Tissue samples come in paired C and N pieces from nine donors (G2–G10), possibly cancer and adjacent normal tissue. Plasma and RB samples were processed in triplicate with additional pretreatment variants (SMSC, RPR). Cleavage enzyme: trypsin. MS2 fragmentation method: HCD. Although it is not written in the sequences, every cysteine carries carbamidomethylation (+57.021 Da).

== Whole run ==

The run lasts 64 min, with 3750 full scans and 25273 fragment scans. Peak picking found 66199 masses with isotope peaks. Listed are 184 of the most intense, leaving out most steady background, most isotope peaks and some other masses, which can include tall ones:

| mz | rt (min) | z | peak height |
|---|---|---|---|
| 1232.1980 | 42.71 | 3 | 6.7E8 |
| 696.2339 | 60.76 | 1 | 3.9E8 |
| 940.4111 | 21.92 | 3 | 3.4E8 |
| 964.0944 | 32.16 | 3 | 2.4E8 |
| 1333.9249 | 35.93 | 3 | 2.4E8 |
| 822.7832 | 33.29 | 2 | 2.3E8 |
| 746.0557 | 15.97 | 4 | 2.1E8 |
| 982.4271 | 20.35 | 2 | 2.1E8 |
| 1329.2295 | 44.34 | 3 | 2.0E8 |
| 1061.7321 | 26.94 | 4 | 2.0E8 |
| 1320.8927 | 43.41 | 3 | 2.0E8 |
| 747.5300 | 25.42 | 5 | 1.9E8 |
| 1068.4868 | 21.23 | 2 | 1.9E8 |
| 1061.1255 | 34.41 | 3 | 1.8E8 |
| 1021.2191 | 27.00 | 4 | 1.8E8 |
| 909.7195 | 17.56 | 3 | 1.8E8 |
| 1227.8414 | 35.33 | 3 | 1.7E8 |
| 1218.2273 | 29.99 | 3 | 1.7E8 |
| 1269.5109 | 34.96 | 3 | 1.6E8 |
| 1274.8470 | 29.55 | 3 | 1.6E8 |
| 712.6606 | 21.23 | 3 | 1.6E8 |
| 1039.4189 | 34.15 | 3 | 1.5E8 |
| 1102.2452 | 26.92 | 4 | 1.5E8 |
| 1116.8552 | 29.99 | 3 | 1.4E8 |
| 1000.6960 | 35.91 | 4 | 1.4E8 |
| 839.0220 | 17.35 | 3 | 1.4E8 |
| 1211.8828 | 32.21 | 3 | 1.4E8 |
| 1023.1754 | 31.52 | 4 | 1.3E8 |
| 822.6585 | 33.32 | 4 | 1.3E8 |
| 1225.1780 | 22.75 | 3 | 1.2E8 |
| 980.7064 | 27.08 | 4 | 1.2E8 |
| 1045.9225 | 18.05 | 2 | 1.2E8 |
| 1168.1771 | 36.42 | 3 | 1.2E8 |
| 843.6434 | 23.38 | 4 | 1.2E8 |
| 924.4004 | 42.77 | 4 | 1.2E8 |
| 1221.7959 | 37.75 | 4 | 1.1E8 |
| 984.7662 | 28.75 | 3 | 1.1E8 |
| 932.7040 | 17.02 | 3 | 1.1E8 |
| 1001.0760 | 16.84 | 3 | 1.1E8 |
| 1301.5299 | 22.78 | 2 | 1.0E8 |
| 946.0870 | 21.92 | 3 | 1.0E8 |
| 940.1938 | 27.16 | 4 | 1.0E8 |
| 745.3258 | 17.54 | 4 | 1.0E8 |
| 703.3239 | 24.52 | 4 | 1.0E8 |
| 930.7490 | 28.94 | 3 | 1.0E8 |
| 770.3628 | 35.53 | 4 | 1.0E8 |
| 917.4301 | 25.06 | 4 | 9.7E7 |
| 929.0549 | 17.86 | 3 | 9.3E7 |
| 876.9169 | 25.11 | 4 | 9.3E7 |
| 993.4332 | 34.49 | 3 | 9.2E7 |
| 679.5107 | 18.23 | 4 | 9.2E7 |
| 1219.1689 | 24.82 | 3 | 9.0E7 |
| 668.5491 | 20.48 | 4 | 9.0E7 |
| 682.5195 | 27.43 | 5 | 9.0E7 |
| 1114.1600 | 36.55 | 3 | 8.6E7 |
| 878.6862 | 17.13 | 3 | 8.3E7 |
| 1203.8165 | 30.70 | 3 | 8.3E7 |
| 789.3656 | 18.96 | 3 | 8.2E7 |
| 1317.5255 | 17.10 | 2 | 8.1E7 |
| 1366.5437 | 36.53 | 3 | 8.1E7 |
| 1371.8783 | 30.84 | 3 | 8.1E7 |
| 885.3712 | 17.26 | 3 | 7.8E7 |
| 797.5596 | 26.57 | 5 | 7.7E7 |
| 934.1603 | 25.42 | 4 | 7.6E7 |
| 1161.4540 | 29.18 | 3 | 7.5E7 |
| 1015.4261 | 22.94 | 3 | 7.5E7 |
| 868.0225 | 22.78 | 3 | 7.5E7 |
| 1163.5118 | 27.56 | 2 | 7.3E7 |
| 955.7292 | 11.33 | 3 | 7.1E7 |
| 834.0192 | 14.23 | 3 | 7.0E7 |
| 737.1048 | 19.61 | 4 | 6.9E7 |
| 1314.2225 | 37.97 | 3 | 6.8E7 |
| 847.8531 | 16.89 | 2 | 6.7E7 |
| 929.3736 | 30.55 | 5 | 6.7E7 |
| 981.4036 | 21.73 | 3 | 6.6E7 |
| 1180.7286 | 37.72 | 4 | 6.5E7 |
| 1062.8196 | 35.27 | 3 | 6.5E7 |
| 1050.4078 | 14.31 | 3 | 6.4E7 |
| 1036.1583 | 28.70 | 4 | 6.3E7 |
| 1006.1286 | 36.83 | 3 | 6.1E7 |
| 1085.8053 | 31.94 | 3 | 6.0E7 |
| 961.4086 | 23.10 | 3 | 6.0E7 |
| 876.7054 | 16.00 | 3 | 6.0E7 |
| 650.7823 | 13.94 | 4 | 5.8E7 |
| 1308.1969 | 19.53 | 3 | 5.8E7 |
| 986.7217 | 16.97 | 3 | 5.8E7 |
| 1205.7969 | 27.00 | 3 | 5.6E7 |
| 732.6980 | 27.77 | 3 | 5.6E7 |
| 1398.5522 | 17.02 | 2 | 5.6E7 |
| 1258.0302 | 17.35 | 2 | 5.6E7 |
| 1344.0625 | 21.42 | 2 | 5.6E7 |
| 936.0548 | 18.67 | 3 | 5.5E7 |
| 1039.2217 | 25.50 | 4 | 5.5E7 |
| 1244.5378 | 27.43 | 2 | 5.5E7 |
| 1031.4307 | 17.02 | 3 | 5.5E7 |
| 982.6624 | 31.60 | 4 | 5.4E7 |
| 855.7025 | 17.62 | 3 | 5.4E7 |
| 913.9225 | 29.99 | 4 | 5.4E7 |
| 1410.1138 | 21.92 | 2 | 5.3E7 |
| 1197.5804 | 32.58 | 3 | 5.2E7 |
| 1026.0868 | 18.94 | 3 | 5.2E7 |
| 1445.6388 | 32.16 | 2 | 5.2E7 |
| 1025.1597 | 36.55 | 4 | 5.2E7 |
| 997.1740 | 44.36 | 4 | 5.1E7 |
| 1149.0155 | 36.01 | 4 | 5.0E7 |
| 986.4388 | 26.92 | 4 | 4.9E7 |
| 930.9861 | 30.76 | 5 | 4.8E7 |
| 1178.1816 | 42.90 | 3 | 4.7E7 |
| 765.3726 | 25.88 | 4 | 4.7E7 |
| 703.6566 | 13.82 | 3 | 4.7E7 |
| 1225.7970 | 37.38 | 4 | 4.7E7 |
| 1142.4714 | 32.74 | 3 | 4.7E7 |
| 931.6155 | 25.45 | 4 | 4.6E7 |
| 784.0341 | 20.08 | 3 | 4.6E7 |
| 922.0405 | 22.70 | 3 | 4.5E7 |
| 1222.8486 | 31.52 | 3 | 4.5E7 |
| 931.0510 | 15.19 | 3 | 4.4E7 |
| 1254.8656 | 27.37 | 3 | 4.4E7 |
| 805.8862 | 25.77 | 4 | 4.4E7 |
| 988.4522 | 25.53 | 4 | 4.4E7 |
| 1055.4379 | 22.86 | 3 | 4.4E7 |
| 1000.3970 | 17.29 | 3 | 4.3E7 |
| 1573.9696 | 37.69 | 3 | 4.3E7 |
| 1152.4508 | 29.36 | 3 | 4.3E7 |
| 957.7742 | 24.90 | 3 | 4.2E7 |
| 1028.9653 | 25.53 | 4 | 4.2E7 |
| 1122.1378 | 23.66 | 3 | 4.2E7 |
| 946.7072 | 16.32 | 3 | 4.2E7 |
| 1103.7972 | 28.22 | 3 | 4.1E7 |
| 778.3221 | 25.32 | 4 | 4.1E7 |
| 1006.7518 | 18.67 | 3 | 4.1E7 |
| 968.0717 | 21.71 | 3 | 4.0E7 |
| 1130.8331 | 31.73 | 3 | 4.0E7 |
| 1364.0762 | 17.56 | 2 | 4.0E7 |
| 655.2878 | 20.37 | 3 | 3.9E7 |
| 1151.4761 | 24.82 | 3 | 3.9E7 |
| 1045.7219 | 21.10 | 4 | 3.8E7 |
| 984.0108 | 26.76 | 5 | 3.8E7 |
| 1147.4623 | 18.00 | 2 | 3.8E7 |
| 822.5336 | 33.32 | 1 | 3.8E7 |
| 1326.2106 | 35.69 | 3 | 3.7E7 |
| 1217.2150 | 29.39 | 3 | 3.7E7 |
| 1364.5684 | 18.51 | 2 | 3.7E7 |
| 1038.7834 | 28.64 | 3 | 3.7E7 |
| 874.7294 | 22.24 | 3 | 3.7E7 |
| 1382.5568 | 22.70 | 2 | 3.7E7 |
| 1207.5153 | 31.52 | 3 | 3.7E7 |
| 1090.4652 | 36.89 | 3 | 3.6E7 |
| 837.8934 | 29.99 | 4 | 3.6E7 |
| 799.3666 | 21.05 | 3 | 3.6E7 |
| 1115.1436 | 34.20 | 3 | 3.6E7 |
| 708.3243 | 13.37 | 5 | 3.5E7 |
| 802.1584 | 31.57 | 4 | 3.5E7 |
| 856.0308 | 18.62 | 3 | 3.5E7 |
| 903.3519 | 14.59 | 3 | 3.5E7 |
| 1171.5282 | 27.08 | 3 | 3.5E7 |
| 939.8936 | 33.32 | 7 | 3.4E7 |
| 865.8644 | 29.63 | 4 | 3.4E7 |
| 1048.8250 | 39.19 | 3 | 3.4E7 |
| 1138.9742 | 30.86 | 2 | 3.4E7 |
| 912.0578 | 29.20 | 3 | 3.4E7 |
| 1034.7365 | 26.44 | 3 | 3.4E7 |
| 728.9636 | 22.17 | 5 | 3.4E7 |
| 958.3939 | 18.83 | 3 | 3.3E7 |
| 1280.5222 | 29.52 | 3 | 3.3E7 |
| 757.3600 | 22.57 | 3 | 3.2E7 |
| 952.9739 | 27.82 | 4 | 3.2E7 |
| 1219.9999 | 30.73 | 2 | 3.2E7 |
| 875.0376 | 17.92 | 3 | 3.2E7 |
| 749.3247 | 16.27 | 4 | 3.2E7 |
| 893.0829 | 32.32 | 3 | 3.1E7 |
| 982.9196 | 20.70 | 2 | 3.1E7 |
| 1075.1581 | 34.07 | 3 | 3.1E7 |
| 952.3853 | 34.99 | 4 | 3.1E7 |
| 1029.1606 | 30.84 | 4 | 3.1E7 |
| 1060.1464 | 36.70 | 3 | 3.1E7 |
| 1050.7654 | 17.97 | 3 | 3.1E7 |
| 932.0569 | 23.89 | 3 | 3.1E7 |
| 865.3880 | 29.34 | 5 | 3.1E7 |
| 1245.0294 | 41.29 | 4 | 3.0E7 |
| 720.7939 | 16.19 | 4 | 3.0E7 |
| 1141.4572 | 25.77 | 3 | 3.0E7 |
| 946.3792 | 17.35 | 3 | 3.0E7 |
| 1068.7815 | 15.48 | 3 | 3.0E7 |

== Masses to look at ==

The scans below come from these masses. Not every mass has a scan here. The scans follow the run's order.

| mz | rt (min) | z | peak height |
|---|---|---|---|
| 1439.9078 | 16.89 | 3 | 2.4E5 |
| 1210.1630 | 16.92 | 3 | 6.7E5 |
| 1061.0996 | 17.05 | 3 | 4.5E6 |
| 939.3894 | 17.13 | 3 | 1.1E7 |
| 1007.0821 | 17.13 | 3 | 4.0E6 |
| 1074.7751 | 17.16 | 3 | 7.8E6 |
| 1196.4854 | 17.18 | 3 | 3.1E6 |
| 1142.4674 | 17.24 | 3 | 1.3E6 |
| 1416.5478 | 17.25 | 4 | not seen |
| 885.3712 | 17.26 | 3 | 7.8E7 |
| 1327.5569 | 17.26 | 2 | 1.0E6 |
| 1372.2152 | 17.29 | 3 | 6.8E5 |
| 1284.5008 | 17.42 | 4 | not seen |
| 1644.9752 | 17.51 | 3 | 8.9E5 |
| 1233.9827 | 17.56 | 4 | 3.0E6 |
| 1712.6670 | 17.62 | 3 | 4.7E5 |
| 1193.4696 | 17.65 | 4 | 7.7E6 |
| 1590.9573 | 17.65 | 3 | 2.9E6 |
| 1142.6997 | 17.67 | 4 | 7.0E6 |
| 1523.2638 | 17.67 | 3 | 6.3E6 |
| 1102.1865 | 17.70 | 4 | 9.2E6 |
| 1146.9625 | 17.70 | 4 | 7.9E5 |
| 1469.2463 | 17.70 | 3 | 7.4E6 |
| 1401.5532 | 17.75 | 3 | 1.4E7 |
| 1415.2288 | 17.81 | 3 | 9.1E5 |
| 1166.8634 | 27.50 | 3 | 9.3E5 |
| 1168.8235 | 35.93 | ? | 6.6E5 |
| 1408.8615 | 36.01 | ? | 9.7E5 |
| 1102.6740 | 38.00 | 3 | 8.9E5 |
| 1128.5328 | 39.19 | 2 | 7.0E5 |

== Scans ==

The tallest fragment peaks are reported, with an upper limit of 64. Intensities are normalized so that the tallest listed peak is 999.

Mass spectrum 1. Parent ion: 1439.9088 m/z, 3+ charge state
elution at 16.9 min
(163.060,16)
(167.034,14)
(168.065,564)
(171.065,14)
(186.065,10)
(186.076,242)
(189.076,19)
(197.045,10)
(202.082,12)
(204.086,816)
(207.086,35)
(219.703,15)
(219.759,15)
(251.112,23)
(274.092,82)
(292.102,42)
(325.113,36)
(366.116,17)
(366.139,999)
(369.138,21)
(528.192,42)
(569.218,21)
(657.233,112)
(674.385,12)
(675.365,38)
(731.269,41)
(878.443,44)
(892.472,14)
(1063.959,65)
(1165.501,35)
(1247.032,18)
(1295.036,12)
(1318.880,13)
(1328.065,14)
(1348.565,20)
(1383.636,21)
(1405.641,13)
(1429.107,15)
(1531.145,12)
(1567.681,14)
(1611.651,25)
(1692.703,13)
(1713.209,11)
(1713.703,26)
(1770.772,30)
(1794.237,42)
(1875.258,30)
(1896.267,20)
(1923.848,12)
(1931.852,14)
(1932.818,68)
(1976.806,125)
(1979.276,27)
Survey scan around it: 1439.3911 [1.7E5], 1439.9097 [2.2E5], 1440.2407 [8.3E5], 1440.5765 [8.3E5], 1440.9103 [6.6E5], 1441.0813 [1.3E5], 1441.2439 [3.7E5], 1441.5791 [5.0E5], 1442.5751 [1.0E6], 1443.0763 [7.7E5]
Fragment matches: no assignments
Assignment: no peptide assigned

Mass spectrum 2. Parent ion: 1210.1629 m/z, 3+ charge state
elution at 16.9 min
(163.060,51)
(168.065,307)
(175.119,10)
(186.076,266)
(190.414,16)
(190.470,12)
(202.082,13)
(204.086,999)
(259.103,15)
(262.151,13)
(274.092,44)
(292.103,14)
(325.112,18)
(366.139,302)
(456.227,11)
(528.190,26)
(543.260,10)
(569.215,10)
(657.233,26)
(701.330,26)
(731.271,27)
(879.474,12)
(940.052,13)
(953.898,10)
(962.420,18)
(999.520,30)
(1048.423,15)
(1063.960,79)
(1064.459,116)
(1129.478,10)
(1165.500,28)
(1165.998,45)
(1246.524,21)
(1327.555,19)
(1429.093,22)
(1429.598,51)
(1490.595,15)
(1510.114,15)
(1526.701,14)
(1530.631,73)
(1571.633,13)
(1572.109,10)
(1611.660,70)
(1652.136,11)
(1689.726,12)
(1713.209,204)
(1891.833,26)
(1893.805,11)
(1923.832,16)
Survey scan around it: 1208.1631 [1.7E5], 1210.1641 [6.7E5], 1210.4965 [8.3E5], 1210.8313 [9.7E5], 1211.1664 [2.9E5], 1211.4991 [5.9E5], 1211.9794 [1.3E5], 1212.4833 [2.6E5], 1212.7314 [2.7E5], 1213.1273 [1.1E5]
Fragment matches:
| m/z | ion |
|---|---|
| 168.065 | oxonium HexNAc-2H2O |
| 175.119 | y1 |
| 186.076 | oxonium HexNAc-H2O |
| 202.082 | b2 |
| 204.086 | oxonium HexNAc |
| 259.103 | b3 |
| 262.151 | y2 |
| 366.139 | oxonium HexHexNAc |
| 456.227 | y4 |
| 528.190 | oxonium Hex2HexNAc |
| 543.260 | y5 |
| 701.330 | y7 |
| 962.420 | Y0²⁺ |
| 1063.960 | Y1²⁺ |
| 1064.459 | Y1²⁺ iso1 |
| 1165.500 | Y2²⁺ |
| 1165.998 | Y2²⁺ iso1 |
| 1246.524 | Y3²⁺ |
| 1327.555 | Y4²⁺ |
| 1923.832 | Y0 |
Assignment: NSGLYTCQANNSASGHSR plus an N-glycan near 1705 Da; its composition is open
Assignment confidence: 0.90

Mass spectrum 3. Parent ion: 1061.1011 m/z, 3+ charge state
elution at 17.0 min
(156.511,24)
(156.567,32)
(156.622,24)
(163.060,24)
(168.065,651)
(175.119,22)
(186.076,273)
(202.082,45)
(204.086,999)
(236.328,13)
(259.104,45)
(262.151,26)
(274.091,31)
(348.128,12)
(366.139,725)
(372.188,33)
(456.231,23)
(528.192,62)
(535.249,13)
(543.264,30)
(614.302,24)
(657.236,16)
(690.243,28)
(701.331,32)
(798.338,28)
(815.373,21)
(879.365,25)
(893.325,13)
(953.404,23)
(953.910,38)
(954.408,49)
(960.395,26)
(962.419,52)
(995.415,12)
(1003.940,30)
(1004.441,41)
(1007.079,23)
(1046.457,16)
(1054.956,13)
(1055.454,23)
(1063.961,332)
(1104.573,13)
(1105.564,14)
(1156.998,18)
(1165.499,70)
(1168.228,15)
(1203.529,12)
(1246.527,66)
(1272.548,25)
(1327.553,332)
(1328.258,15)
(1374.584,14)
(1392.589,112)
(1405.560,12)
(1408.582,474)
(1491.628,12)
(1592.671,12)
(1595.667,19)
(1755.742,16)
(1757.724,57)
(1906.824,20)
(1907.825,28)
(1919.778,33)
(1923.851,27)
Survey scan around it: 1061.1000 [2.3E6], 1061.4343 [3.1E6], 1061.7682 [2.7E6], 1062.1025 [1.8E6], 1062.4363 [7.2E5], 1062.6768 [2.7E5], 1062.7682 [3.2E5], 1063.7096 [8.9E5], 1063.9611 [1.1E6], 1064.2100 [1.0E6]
Fragment matches:
| m/z | ion |
|---|---|
| 168.065 | oxonium HexNAc-2H2O |
| 175.119 | y1 |
| 186.076 | oxonium HexNAc-H2O |
| 202.082 | b2 |
| 204.086 | oxonium HexNAc |
| 259.104 | b3 |
| 262.151 | y2 |
| 366.139 | oxonium HexHexNAc |
| 372.188 | b4 |
| 456.231 | y4 |
| 528.192 | oxonium Hex2HexNAc |
| 535.249 | b5 |
| 543.264 | y5 |
| 614.302 | y6 |
| 701.331 | y7 |
| 815.373 | y8 |
| 962.419 | Y0²⁺ |
| 1063.961 | Y1²⁺ |
| 1165.499 | Y2²⁺ |
| 1246.527 | Y3²⁺ |
| 1327.553 | Y4²⁺ |
| 1408.582 | Y5²⁺ |
| 1923.851 | Y0 |
Assignment: NSGLYTCQAN[Glycan:HexNAc3Hex4]NSASGHSR
Assignment confidence: 0.90

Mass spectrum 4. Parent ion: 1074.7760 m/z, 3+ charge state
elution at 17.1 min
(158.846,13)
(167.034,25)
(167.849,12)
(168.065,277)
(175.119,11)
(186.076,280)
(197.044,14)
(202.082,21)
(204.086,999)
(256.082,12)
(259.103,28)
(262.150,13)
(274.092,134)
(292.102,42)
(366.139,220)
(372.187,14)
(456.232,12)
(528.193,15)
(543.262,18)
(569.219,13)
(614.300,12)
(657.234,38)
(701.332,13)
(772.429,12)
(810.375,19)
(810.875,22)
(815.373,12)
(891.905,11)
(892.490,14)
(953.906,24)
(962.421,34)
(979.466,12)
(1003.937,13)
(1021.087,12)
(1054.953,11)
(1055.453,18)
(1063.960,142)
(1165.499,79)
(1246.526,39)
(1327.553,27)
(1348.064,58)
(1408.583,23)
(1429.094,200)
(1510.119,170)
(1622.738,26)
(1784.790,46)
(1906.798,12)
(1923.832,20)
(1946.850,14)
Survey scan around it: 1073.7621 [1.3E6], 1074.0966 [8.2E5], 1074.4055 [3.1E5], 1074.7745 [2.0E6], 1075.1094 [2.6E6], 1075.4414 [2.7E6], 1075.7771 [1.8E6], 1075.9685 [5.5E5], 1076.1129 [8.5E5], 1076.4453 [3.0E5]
Fragment matches:
| m/z | ion |
|---|---|
| 168.065 | oxonium HexNAc-2H2O |
| 175.119 | y1 |
| 186.076 | oxonium HexNAc-H2O |
| 202.082 | b2 |
| 204.086 | oxonium HexNAc |
| 259.103 | b3 |
| 262.150 | y2 |
| 366.139 | oxonium HexHexNAc |
| 372.187 | b4 |
| 456.232 | y4 |
| 528.193 | oxonium Hex2HexNAc |
| 543.262 | y5 |
| 614.300 | y6 |
| 701.332 | y7 |
| 815.373 | y8 |
| 962.421 | Y0²⁺ |
| 1063.960 | Y1²⁺ |
| 1165.499 | Y2²⁺ |
| 1246.526 | Y3²⁺ |
| 1327.553 | Y4²⁺ |
| 1408.583 | Y5²⁺ |
| 1923.832 | Y0 |
Assignment: NSGLYTCQANNSASGHSR, glycosylated (about 1298 Da of glycan, composition uncertain)
Assignment confidence: 0.90

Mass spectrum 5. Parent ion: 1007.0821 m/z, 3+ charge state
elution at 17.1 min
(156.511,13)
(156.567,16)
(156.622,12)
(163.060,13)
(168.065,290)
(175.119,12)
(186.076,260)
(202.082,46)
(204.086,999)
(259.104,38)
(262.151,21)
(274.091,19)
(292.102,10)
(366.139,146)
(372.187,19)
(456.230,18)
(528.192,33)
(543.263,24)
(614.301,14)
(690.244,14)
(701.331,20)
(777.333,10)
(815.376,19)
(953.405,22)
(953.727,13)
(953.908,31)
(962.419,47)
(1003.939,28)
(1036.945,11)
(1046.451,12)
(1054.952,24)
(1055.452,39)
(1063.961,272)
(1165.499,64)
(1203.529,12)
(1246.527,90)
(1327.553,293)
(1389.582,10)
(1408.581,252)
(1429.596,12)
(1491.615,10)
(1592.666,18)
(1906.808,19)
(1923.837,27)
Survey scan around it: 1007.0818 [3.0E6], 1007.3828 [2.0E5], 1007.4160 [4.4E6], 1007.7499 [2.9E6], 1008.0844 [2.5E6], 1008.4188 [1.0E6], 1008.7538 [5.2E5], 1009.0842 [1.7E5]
Fragment matches:
| m/z | ion |
|---|---|
| 168.065 | oxonium HexNAc-2H2O |
| 175.119 | y1 |
| 186.076 | oxonium HexNAc-H2O |
| 202.082 | b2 |
| 204.086 | oxonium HexNAc |
| 259.104 | b3 |
| 262.151 | y2 |
| 366.139 | oxonium HexHexNAc |
| 372.187 | b4 |
| 456.230 | y4 |
| 528.192 | oxonium Hex2HexNAc |
| 543.263 | y5 |
| 614.301 | y6 |
| 701.331 | y7 |
| 777.333 | Y2³⁺ |
| 815.376 | y8 |
| 962.419 | Y0²⁺ |
| 1063.961 | Y1²⁺ |
| 1165.499 | Y2²⁺ |
| 1246.527 | Y3²⁺ |
| 1327.553 | Y4²⁺ |
| 1389.582 | y13 |
| 1408.581 | Y5²⁺ |
| 1923.837 | Y0 |
Assignment: NSGLYTCQANNSASGHSR, glycosylated (about 1095 Da of glycan, composition uncertain)
Assignment confidence: 0.90

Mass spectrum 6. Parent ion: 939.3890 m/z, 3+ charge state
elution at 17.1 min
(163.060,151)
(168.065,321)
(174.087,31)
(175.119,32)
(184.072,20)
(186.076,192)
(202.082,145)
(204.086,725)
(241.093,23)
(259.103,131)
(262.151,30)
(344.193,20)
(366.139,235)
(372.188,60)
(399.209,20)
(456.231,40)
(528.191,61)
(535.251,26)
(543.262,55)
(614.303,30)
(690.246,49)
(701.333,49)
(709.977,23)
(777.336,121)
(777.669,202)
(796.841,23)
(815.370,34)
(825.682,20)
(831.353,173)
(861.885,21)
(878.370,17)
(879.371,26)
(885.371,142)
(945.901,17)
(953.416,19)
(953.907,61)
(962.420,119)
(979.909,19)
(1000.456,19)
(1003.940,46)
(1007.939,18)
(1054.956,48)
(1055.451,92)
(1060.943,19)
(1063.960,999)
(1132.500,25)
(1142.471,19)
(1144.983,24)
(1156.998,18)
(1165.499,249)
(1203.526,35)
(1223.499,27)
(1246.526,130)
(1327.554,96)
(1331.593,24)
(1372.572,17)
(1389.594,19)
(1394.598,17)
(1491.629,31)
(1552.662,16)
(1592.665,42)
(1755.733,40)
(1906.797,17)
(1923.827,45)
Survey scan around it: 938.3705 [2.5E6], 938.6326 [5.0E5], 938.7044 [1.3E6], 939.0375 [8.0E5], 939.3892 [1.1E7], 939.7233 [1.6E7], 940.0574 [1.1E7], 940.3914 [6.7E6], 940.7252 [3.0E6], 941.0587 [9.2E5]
Fragment matches:
| m/z | ion |
|---|---|
| 168.065 | oxonium HexNAc-2H2O |
| 174.087 | a2 |
| 175.119 | y1 |
| 184.072 | b2-H2O |
| 186.076 | oxonium HexNAc-H2O |
| 202.082 | b2 |
| 204.086 | oxonium HexNAc |
| 241.093 | b3-H2O |
| 259.103 | b3 |
| 262.151 | y2 |
| 344.193 | a4 |
| 366.139 | oxonium HexHexNAc |
| 372.188 | b4 |
| 399.209 | y3 |
| 456.231 | y4 |
| 528.191 | oxonium Hex2HexNAc |
| 535.251 | b5 |
| 543.262 | y5 |
| 614.303 | y6 |
| 701.333 | y7 |
| 777.336 | Y2³⁺ |
| 777.669 | Y2³⁺ iso1 |
| 815.370 | y8 |
| 831.353 | Y3³⁺ |
| 861.885 | y16²⁺ |
| 885.371 | Y4³⁺ |
| 962.420 | Y0²⁺ |
| 1000.456 | y10 |
| 1063.960 | Y1²⁺ |
| 1165.499 | Y2²⁺ |
| 1246.526 | Y3²⁺ |
| 1327.554 | Y4²⁺ |
| 1372.572 | y13-NH3 |
| 1389.594 | y13 |
| 1552.662 | y14 |
| 1923.827 | Y0 |
Assignment: NSGLYTCQAN[Glycan:HexNAc2Hex3]NSASGHSR
Assignment confidence: 0.90

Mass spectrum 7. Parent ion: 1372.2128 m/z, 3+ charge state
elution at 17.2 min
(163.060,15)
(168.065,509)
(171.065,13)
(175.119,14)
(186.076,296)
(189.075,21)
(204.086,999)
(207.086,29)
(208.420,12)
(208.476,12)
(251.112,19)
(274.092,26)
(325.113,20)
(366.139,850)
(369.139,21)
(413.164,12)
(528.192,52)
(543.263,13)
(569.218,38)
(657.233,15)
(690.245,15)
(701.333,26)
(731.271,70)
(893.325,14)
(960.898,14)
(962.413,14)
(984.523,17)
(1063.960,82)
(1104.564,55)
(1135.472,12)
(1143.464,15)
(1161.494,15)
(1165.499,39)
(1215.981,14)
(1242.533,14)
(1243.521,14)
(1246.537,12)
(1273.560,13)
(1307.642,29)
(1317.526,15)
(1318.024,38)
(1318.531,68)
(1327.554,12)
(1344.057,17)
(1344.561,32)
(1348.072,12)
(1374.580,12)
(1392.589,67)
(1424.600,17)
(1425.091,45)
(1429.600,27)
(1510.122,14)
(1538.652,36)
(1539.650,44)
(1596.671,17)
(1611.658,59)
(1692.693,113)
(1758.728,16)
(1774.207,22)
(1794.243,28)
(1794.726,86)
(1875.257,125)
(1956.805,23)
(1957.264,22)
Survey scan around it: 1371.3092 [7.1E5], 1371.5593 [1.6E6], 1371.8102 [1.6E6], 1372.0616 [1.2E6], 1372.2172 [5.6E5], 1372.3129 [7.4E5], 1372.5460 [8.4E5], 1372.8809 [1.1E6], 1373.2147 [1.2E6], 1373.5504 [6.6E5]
Fragment matches: no assignments
Assignment: no peptide assigned

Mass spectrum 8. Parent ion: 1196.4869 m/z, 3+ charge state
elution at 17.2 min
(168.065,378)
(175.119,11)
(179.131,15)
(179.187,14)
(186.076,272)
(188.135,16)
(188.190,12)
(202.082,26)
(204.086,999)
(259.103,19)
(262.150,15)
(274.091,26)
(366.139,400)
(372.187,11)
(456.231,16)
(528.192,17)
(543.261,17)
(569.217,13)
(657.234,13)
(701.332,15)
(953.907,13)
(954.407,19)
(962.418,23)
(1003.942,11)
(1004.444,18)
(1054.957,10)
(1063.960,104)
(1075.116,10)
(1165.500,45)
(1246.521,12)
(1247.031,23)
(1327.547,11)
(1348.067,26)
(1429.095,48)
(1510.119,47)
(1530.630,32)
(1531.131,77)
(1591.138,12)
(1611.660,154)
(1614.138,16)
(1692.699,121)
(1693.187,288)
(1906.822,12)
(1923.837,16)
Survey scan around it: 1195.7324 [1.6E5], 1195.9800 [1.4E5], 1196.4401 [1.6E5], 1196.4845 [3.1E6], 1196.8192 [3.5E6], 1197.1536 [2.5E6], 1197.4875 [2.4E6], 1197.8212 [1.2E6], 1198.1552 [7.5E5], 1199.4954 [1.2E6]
Fragment matches:
| m/z | ion |
|---|---|
| 168.065 | oxonium HexNAc-2H2O |
| 175.119 | y1 |
| 186.076 | oxonium HexNAc-H2O |
| 202.082 | b2 |
| 204.086 | oxonium HexNAc |
| 259.103 | b3 |
| 262.150 | y2 |
| 366.139 | oxonium HexHexNAc |
| 372.187 | b4 |
| 456.231 | y4 |
| 528.192 | oxonium Hex2HexNAc |
| 543.261 | y5 |
| 701.332 | y7 |
| 962.418 | Y0²⁺ |
| 1063.960 | Y1²⁺ |
| 1165.500 | Y2²⁺ |
| 1246.521 | Y3²⁺ |
| 1247.031 | Y3²⁺ iso1 |
| 1327.547 | Y4²⁺ |
| 1923.837 | Y0 |
Assignment: NSGLYTCQAN[Glycan:HexNAc5Hex4]NSASGHSR
Assignment confidence: 0.90

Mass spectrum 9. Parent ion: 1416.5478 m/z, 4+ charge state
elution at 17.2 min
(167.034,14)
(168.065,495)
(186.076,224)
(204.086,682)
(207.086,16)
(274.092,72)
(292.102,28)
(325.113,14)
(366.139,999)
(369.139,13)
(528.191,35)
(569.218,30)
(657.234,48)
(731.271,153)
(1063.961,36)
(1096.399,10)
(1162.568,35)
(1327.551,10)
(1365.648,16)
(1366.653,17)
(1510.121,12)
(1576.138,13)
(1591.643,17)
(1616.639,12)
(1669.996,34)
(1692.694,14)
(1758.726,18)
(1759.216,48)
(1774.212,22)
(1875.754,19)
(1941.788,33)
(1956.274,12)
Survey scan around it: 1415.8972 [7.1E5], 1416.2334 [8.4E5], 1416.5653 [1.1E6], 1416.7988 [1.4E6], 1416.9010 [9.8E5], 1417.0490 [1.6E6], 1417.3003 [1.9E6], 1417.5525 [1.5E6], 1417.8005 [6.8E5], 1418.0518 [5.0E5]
Fragment matches: no assignments
Assignment: unassigned

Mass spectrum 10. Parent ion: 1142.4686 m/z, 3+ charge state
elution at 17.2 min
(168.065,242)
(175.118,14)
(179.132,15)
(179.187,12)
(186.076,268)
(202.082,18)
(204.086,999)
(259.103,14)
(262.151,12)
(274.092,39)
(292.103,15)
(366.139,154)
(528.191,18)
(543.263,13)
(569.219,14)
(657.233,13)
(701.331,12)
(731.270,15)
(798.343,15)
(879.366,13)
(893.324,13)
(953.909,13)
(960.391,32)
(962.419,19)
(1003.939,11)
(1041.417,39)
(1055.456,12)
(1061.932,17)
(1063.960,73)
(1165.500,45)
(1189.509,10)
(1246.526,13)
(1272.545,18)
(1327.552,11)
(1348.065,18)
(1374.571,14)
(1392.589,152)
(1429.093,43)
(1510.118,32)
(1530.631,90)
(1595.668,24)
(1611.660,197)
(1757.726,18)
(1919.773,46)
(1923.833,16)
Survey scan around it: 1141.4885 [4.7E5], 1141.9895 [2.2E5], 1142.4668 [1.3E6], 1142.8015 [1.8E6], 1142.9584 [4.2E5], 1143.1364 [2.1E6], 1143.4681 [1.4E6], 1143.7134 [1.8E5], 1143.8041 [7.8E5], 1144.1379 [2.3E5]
Fragment matches:
| m/z | ion |
|---|---|
| 168.065 | oxonium HexNAc-2H2O |
| 175.118 | y1 |
| 186.076 | oxonium HexNAc-H2O |
| 202.082 | b2 |
| 204.086 | oxonium HexNAc |
| 259.103 | b3 |
| 262.151 | y2 |
| 366.139 | oxonium HexHexNAc |
| 528.191 | oxonium Hex2HexNAc |
| 543.263 | y5 |
| 701.331 | y7 |
| 798.343 | y8-NH3 |
| 962.419 | Y0²⁺ |
| 1063.960 | Y1²⁺ |
| 1165.500 | Y2²⁺ |
| 1246.526 | Y3²⁺ |
| 1327.552 | Y4²⁺ |
| 1923.833 | Y0 |
Assignment: NSGLYTCQANNSASGHSR plus an N-glycan near 1502 Da; its composition is open
Assignment confidence: 0.90

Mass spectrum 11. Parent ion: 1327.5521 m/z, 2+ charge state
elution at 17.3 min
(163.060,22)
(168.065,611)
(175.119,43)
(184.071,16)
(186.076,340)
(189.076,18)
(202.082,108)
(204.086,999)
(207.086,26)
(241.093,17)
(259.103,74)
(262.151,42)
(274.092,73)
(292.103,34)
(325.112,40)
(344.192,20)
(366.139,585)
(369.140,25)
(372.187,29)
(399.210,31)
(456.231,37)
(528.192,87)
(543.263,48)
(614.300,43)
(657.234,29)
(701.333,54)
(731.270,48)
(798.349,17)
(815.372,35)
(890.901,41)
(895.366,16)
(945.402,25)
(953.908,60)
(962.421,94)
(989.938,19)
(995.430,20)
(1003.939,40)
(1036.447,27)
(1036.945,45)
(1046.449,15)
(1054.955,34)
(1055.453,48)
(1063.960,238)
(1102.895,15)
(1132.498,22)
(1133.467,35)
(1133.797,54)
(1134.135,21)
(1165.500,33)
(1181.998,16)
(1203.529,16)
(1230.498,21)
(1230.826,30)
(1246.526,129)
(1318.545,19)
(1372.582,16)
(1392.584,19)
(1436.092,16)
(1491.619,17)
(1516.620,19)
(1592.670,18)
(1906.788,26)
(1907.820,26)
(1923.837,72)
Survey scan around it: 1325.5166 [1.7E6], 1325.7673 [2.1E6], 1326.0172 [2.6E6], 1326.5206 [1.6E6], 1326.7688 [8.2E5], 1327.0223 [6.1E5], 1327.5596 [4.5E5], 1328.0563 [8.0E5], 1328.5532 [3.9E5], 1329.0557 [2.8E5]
Fragment matches:
| m/z | ion |
|---|---|
| 168.065 | oxonium HexNAc-2H2O |
| 175.119 | y1 |
| 184.071 | b2-H2O |
| 186.076 | oxonium HexNAc-H2O |
| 202.082 | b2 |
| 204.086 | oxonium HexNAc |
| 241.093 | b3-H2O |
| 259.103 | b3 |
| 262.151 | y2 |
| 344.192 | a4 |
| 366.139 | oxonium HexHexNAc |
| 372.187 | b4 |
| 399.210 | y3 |
| 456.231 | y4 |
| 528.192 | oxonium Hex2HexNAc |
| 543.263 | y5 |
| 614.300 | y6 |
| 701.333 | y7 |
| 798.349 | y8-NH3 |
| 815.372 | y8 |
| 962.421 | Y0²⁺ |
| 995.430 | b9 |
| 1063.960 | Y1²⁺ |
| 1165.500 | Y2²⁺ |
| 1246.526 | Y3²⁺ |
| 1923.837 | Y0 |
Assignment: NSGLYTCQANNSASGHSR carrying about 730 Da of N-glycan of unsettled composition
Assignment confidence: 0.90

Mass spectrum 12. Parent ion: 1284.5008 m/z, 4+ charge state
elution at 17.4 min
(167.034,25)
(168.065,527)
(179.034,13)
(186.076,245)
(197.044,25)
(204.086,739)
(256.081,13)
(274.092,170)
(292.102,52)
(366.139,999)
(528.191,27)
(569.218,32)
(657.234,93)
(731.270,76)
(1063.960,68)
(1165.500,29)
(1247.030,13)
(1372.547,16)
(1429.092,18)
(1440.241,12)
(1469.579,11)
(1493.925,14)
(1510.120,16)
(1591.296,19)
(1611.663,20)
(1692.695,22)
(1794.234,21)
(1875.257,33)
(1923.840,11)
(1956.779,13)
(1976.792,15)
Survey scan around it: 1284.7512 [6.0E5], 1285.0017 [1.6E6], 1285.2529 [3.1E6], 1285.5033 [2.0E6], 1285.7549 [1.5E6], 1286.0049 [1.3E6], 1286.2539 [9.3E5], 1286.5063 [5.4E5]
Fragment matches: no assignments
Assignment: none found

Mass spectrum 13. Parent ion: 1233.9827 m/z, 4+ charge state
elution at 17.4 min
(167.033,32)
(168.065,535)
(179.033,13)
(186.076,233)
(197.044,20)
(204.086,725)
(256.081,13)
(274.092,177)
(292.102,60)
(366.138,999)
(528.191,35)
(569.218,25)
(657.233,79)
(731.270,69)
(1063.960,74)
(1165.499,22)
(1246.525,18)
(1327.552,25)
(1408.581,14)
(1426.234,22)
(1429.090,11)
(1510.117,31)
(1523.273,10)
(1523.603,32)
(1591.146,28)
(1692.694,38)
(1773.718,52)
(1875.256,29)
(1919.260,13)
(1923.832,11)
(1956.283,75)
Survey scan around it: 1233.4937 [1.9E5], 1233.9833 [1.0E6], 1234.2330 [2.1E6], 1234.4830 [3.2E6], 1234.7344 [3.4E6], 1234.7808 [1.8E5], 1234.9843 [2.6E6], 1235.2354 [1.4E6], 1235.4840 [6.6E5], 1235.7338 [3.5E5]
Fragment matches: no assignments
Assignment: unassigned

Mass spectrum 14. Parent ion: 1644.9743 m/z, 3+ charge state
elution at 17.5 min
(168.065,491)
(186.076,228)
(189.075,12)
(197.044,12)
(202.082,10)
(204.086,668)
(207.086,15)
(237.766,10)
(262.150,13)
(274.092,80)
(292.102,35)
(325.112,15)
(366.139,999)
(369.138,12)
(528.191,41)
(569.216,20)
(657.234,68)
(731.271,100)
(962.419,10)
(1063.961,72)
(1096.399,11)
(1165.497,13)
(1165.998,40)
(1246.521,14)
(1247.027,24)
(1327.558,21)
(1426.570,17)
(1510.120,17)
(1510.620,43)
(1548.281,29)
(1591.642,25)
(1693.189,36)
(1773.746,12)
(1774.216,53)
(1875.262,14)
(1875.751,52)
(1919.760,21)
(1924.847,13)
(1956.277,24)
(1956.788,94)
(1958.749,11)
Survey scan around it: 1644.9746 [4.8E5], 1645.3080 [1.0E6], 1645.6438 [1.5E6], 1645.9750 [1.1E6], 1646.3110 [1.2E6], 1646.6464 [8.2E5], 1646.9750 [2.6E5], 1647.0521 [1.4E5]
Fragment matches: no assignments
Assignment: no confident match

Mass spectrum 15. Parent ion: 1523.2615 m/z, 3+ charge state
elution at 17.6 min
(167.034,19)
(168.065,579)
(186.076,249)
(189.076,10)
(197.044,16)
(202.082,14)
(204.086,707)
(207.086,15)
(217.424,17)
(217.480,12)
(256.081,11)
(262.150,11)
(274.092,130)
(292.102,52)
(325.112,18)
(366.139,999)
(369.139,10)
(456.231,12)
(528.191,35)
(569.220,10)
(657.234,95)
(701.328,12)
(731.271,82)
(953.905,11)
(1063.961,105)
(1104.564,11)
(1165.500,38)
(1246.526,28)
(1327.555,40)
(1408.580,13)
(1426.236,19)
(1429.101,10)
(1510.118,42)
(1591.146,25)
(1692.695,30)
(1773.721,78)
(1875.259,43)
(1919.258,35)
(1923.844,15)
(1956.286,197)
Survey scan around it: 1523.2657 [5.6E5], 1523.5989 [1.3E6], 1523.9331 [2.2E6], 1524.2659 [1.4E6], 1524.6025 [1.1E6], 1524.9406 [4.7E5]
Fragment matches:
| m/z | ion |
|---|---|
| 168.065 | oxonium HexNAc-2H2O |
| 186.076 | oxonium HexNAc-H2O |
| 202.082 | b2 |
| 204.086 | oxonium HexNAc |
| 262.150 | y2 |
| 274.092 | oxonium NeuAc-H2O |
| 292.102 | oxonium NeuAc |
| 366.139 | oxonium HexHexNAc |
| 456.231 | y4 |
| 528.191 | oxonium Hex2HexNAc |
| 657.234 | oxonium HexHexNAcNeuAc |
| 701.328 | y7 |
| 1063.961 | Y1²⁺ |
| 1165.500 | Y2²⁺ |
| 1246.526 | Y3²⁺ |
| 1327.555 | Y4²⁺ |
| 1408.580 | Y5²⁺ |
| 1923.844 | Y0 |
Assignment: NSGLYTCQAN[Glycan:HexNAc6Hex7NeuAc1]NSASGHSR
Assignment confidence: 0.90

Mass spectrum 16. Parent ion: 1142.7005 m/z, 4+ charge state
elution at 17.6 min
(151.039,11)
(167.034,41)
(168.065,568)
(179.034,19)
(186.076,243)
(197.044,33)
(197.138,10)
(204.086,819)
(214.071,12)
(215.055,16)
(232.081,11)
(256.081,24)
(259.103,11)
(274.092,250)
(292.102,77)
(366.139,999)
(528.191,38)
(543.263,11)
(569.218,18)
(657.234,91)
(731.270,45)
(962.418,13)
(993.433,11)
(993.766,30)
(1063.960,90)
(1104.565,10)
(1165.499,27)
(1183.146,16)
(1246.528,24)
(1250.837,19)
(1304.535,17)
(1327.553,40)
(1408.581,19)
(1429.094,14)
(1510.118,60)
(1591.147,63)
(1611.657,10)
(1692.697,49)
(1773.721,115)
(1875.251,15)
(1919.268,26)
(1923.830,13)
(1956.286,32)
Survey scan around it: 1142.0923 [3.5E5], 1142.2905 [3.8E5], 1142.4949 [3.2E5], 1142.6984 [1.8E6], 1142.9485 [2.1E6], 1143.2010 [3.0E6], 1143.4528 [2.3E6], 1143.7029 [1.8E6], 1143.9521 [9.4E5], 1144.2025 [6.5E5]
Fragment matches: no assignments
Assignment: unidentified

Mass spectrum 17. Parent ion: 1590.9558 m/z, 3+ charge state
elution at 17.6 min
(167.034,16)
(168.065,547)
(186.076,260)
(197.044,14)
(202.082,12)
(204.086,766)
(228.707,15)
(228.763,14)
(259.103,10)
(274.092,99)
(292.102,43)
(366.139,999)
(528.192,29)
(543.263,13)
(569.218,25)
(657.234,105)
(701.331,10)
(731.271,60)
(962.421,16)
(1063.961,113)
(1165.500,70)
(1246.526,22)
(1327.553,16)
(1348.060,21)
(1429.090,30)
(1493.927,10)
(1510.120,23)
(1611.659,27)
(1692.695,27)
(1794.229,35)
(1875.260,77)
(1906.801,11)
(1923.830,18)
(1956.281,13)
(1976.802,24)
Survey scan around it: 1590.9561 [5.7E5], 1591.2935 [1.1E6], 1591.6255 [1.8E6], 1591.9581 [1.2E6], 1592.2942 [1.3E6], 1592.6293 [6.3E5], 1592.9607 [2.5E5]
Fragment matches:
| m/z | ion |
|---|---|
| 168.065 | oxonium HexNAc-2H2O |
| 186.076 | oxonium HexNAc-H2O |
| 202.082 | b2 |
| 204.086 | oxonium HexNAc |
| 259.103 | b3 |
| 274.092 | oxonium NeuAc-H2O |
| 292.102 | oxonium NeuAc |
| 366.139 | oxonium HexHexNAc |
| 528.192 | oxonium Hex2HexNAc |
| 543.263 | y5 |
| 657.234 | oxonium HexHexNAcNeuAc |
| 701.331 | y7 |
| 962.421 | Y0²⁺ |
| 1063.961 | Y1²⁺ |
| 1165.500 | Y2²⁺ |
| 1246.526 | Y3²⁺ |
| 1327.553 | Y4²⁺ |
| 1923.830 | Y0 |
Assignment: NSGLYTCQAN[Glycan:HexNAc7Hex7NeuAc1]NSASGHSR
Assignment confidence: 0.90

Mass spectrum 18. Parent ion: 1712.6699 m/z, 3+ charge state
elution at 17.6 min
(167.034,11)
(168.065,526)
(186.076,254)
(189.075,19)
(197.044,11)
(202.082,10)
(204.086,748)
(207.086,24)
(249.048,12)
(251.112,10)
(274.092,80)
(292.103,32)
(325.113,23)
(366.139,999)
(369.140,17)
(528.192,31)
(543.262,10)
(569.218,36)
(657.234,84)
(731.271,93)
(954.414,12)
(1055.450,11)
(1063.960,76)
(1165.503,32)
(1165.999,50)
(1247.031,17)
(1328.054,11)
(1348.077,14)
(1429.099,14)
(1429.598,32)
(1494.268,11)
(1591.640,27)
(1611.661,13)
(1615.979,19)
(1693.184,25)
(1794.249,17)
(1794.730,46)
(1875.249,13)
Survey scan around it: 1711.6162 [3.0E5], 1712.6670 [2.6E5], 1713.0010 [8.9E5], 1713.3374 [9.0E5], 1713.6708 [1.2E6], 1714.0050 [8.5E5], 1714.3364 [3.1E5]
Fragment matches: no assignments
Assignment: not identified

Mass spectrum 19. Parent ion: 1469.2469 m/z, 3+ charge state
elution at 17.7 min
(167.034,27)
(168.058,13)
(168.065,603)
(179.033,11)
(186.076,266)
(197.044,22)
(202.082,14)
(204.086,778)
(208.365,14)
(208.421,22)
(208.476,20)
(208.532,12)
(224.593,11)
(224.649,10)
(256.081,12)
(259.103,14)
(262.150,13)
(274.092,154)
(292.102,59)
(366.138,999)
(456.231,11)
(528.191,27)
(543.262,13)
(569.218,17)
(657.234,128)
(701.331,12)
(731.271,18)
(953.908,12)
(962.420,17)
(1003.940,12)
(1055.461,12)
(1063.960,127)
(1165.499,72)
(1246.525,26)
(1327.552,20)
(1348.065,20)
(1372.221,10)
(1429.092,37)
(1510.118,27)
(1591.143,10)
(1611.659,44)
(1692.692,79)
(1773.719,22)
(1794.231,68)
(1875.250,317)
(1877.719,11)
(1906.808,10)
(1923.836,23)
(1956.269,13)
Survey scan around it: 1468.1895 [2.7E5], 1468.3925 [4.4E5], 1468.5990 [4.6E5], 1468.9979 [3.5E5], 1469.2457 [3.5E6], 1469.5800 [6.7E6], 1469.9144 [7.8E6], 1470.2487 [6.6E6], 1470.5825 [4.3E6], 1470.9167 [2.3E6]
Fragment matches:
| m/z | ion |
|---|---|
| 168.065 | oxonium HexNAc-2H2O |
| 186.076 | oxonium HexNAc-H2O |
| 202.082 | b2 |
| 204.086 | oxonium HexNAc |
| 259.103 | b3 |
| 262.150 | y2 |
| 274.092 | oxonium NeuAc-H2O |
| 292.102 | oxonium NeuAc |
| 366.138 | oxonium HexHexNAc |
| 456.231 | y4 |
| 528.191 | oxonium Hex2HexNAc |
| 543.262 | y5 |
| 657.234 | oxonium HexHexNAcNeuAc |
| 701.331 | y7 |
| 962.420 | Y0²⁺ |
| 1063.960 | Y1²⁺ |
| 1165.499 | Y2²⁺ |
| 1246.525 | Y3²⁺ |
| 1327.552 | Y4²⁺ |
| 1923.836 | Y0 |
Assignment: NSGLYTCQAN[Glycan:HexNAc6Hex6NeuAc1]NSASGHSR
Assignment confidence: 0.90

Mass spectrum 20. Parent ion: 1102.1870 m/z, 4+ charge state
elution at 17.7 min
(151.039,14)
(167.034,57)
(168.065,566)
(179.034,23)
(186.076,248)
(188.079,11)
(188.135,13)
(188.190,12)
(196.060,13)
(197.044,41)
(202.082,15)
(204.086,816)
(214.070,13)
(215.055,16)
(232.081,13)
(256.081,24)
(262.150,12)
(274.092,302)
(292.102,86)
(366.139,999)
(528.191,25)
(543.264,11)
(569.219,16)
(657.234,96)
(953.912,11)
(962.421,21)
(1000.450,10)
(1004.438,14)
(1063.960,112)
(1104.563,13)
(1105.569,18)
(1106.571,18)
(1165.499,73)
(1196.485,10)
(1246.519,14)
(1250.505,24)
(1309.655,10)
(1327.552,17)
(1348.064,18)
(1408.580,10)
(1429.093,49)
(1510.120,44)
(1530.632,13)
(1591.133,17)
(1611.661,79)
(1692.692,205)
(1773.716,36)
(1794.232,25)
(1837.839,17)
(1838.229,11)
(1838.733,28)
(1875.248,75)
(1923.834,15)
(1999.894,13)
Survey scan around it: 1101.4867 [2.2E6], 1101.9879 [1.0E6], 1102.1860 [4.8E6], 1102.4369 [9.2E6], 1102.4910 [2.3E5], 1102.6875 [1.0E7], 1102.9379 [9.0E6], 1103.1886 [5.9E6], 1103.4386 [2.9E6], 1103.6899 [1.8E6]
Fragment matches:
| m/z | ion |
|---|---|
| 168.065 | oxonium HexNAc-2H2O |
| 186.076 | oxonium HexNAc-H2O |
| 202.082 | b2 |
| 204.086 | oxonium HexNAc |
| 262.150 | y2 |
| 274.092 | oxonium NeuAc-H2O |
| 292.102 | oxonium NeuAc |
| 366.139 | oxonium HexHexNAc |
| 528.191 | oxonium Hex2HexNAc |
| 543.264 | y5 |
| 657.234 | oxonium HexHexNAcNeuAc |
| 962.421 | Y0²⁺ |
| 1000.450 | y10 |
| 1063.960 | Y1²⁺ |
| 1165.499 | Y2²⁺ |
| 1246.519 | Y3²⁺ |
| 1327.552 | Y4²⁺ |
| 1408.580 | Y5²⁺ |
| 1923.834 | Y0 |
Assignment: NSGLYTCQAN[Glycan:HexNAc6Hex6NeuAc1]NSASGHSR
Assignment confidence: 0.90

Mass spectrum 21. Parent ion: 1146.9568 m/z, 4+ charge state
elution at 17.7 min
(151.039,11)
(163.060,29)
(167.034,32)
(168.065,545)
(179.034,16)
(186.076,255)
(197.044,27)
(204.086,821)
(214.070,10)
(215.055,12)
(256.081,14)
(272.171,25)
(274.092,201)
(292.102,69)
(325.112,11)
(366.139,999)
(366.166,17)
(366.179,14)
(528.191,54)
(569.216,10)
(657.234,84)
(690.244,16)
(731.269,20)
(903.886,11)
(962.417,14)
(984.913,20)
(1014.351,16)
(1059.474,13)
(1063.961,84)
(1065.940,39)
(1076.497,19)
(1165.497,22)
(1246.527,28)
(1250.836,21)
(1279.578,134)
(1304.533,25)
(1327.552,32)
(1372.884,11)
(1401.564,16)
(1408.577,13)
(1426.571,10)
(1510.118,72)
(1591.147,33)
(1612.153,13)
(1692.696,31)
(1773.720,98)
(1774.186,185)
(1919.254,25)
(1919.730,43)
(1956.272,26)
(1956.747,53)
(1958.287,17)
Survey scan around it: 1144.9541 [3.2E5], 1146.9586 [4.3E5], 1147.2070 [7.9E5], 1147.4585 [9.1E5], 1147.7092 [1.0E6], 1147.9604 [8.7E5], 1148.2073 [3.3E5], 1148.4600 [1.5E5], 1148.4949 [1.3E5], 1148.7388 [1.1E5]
Fragment matches: no assignments
Assignment: no peptide assigned

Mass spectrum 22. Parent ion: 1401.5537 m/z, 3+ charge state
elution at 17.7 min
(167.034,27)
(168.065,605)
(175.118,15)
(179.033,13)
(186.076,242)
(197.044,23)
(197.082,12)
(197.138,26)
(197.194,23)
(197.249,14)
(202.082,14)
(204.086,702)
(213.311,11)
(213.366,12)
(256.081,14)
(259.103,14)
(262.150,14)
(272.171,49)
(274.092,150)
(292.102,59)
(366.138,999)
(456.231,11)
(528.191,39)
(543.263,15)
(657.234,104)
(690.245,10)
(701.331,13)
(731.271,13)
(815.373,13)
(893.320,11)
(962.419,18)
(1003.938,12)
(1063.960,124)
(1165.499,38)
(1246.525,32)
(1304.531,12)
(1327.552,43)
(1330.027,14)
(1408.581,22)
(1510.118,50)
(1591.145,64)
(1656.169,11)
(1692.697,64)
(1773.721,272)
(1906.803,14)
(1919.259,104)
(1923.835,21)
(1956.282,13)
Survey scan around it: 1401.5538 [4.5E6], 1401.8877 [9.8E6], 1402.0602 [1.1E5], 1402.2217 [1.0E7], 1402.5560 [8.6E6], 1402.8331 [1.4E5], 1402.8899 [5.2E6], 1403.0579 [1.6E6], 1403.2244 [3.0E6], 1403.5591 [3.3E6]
Fragment matches:
| m/z | ion |
|---|---|
| 168.065 | oxonium HexNAc-2H2O |
| 175.118 | y1 |
| 186.076 | oxonium HexNAc-H2O |
| 202.082 | b2 |
| 204.086 | oxonium HexNAc |
| 259.103 | b3 |
| 262.150 | y2 |
| 274.092 | oxonium NeuAc-H2O |
| 292.102 | oxonium NeuAc |
| 366.138 | oxonium HexHexNAc |
| 456.231 | y4 |
| 528.191 | oxonium Hex2HexNAc |
| 543.263 | y5 |
| 657.234 | oxonium HexHexNAcNeuAc |
| 701.331 | y7 |
| 815.373 | y8 |
| 962.419 | Y0²⁺ |
| 1063.960 | Y1²⁺ |
| 1165.499 | Y2²⁺ |
| 1246.525 | Y3²⁺ |
| 1327.552 | Y4²⁺ |
| 1408.581 | Y5²⁺ |
| 1923.835 | Y0 |
Assignment: NSGLYTCQAN[Glycan:HexNAc5Hex6NeuAc1]NSASGHSR
Assignment confidence: 0.90

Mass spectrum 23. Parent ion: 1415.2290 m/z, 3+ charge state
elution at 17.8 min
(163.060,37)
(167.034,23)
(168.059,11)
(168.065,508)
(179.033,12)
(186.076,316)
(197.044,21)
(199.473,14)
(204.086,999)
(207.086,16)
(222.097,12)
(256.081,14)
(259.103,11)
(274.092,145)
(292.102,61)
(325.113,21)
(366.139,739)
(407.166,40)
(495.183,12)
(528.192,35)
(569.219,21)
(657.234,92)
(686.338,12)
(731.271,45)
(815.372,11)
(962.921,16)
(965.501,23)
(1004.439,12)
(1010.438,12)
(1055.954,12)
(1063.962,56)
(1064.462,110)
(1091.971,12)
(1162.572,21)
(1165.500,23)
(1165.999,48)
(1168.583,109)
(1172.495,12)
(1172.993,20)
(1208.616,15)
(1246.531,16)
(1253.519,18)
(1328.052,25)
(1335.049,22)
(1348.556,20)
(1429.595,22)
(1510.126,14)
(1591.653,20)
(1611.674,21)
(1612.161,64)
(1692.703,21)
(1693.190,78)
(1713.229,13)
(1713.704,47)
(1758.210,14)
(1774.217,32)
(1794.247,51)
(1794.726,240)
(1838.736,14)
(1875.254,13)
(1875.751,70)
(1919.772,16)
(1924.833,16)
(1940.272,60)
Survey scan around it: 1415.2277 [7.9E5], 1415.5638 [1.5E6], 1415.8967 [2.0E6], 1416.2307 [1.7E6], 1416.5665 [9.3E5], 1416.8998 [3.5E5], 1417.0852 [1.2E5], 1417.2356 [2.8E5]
Fragment matches: no assignments
Assignment: no confident match

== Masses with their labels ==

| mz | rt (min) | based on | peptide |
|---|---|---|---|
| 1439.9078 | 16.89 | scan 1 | unassigned |
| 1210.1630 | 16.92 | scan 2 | NSGLYTCQANNSASGHSR plus an N-glycan near 1705 Da; its composition is open |
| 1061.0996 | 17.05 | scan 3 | NSGLYTCQAN[Glycan:HexNAc3Hex4]NSASGHSR |
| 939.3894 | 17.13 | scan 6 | NSGLYTCQAN[Glycan:HexNAc2Hex3]NSASGHSR |
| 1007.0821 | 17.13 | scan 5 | NSGLYTCQANNSASGHSR with an N-glycan of about 1095 Da, composition not settled |
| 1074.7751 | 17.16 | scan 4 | NSGLYTCQANNSASGHSR carrying about 1298 Da of N-glycan of unsettled composition |
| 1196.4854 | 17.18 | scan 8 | NSGLYTCQAN[Glycan:HexNAc5Hex4]NSASGHSR |
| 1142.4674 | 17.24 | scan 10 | NSGLYTCQANNSASGHSR carrying about 1502 Da of N-glycan of unsettled composition |
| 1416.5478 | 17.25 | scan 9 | unassigned |
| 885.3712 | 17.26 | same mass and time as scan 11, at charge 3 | NSGLYTCQANNSASGHSR, glycosylated (about 730 Da of glycan, composition uncertain) |
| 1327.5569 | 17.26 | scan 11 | NSGLYTCQANNSASGHSR, glycosylated (about 730 Da of glycan, composition uncertain) |
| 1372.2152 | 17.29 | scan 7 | unassigned |
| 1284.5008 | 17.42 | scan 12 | unassigned |
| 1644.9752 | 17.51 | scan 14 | unassigned |
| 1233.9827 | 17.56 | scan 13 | unassigned |
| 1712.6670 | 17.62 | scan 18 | unassigned |
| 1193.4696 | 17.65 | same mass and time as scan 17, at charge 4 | NSGLYTCQAN[Glycan:HexNAc7Hex7NeuAc1]NSASGHSR |
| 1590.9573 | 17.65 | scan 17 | NSGLYTCQAN[Glycan:HexNAc7Hex7NeuAc1]NSASGHSR |
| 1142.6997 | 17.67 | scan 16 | unassigned |
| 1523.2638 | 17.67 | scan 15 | NSGLYTCQAN[Glycan:HexNAc6Hex7NeuAc1]NSASGHSR |
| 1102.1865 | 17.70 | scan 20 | NSGLYTCQAN[Glycan:HexNAc6Hex6NeuAc1]NSASGHSR |
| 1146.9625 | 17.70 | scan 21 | unassigned |
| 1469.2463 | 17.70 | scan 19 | NSGLYTCQAN[Glycan:HexNAc6Hex6NeuAc1]NSASGHSR |
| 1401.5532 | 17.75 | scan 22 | NSGLYTCQAN[Glycan:HexNAc5Hex6NeuAc1]NSASGHSR |
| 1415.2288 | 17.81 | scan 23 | unassigned |
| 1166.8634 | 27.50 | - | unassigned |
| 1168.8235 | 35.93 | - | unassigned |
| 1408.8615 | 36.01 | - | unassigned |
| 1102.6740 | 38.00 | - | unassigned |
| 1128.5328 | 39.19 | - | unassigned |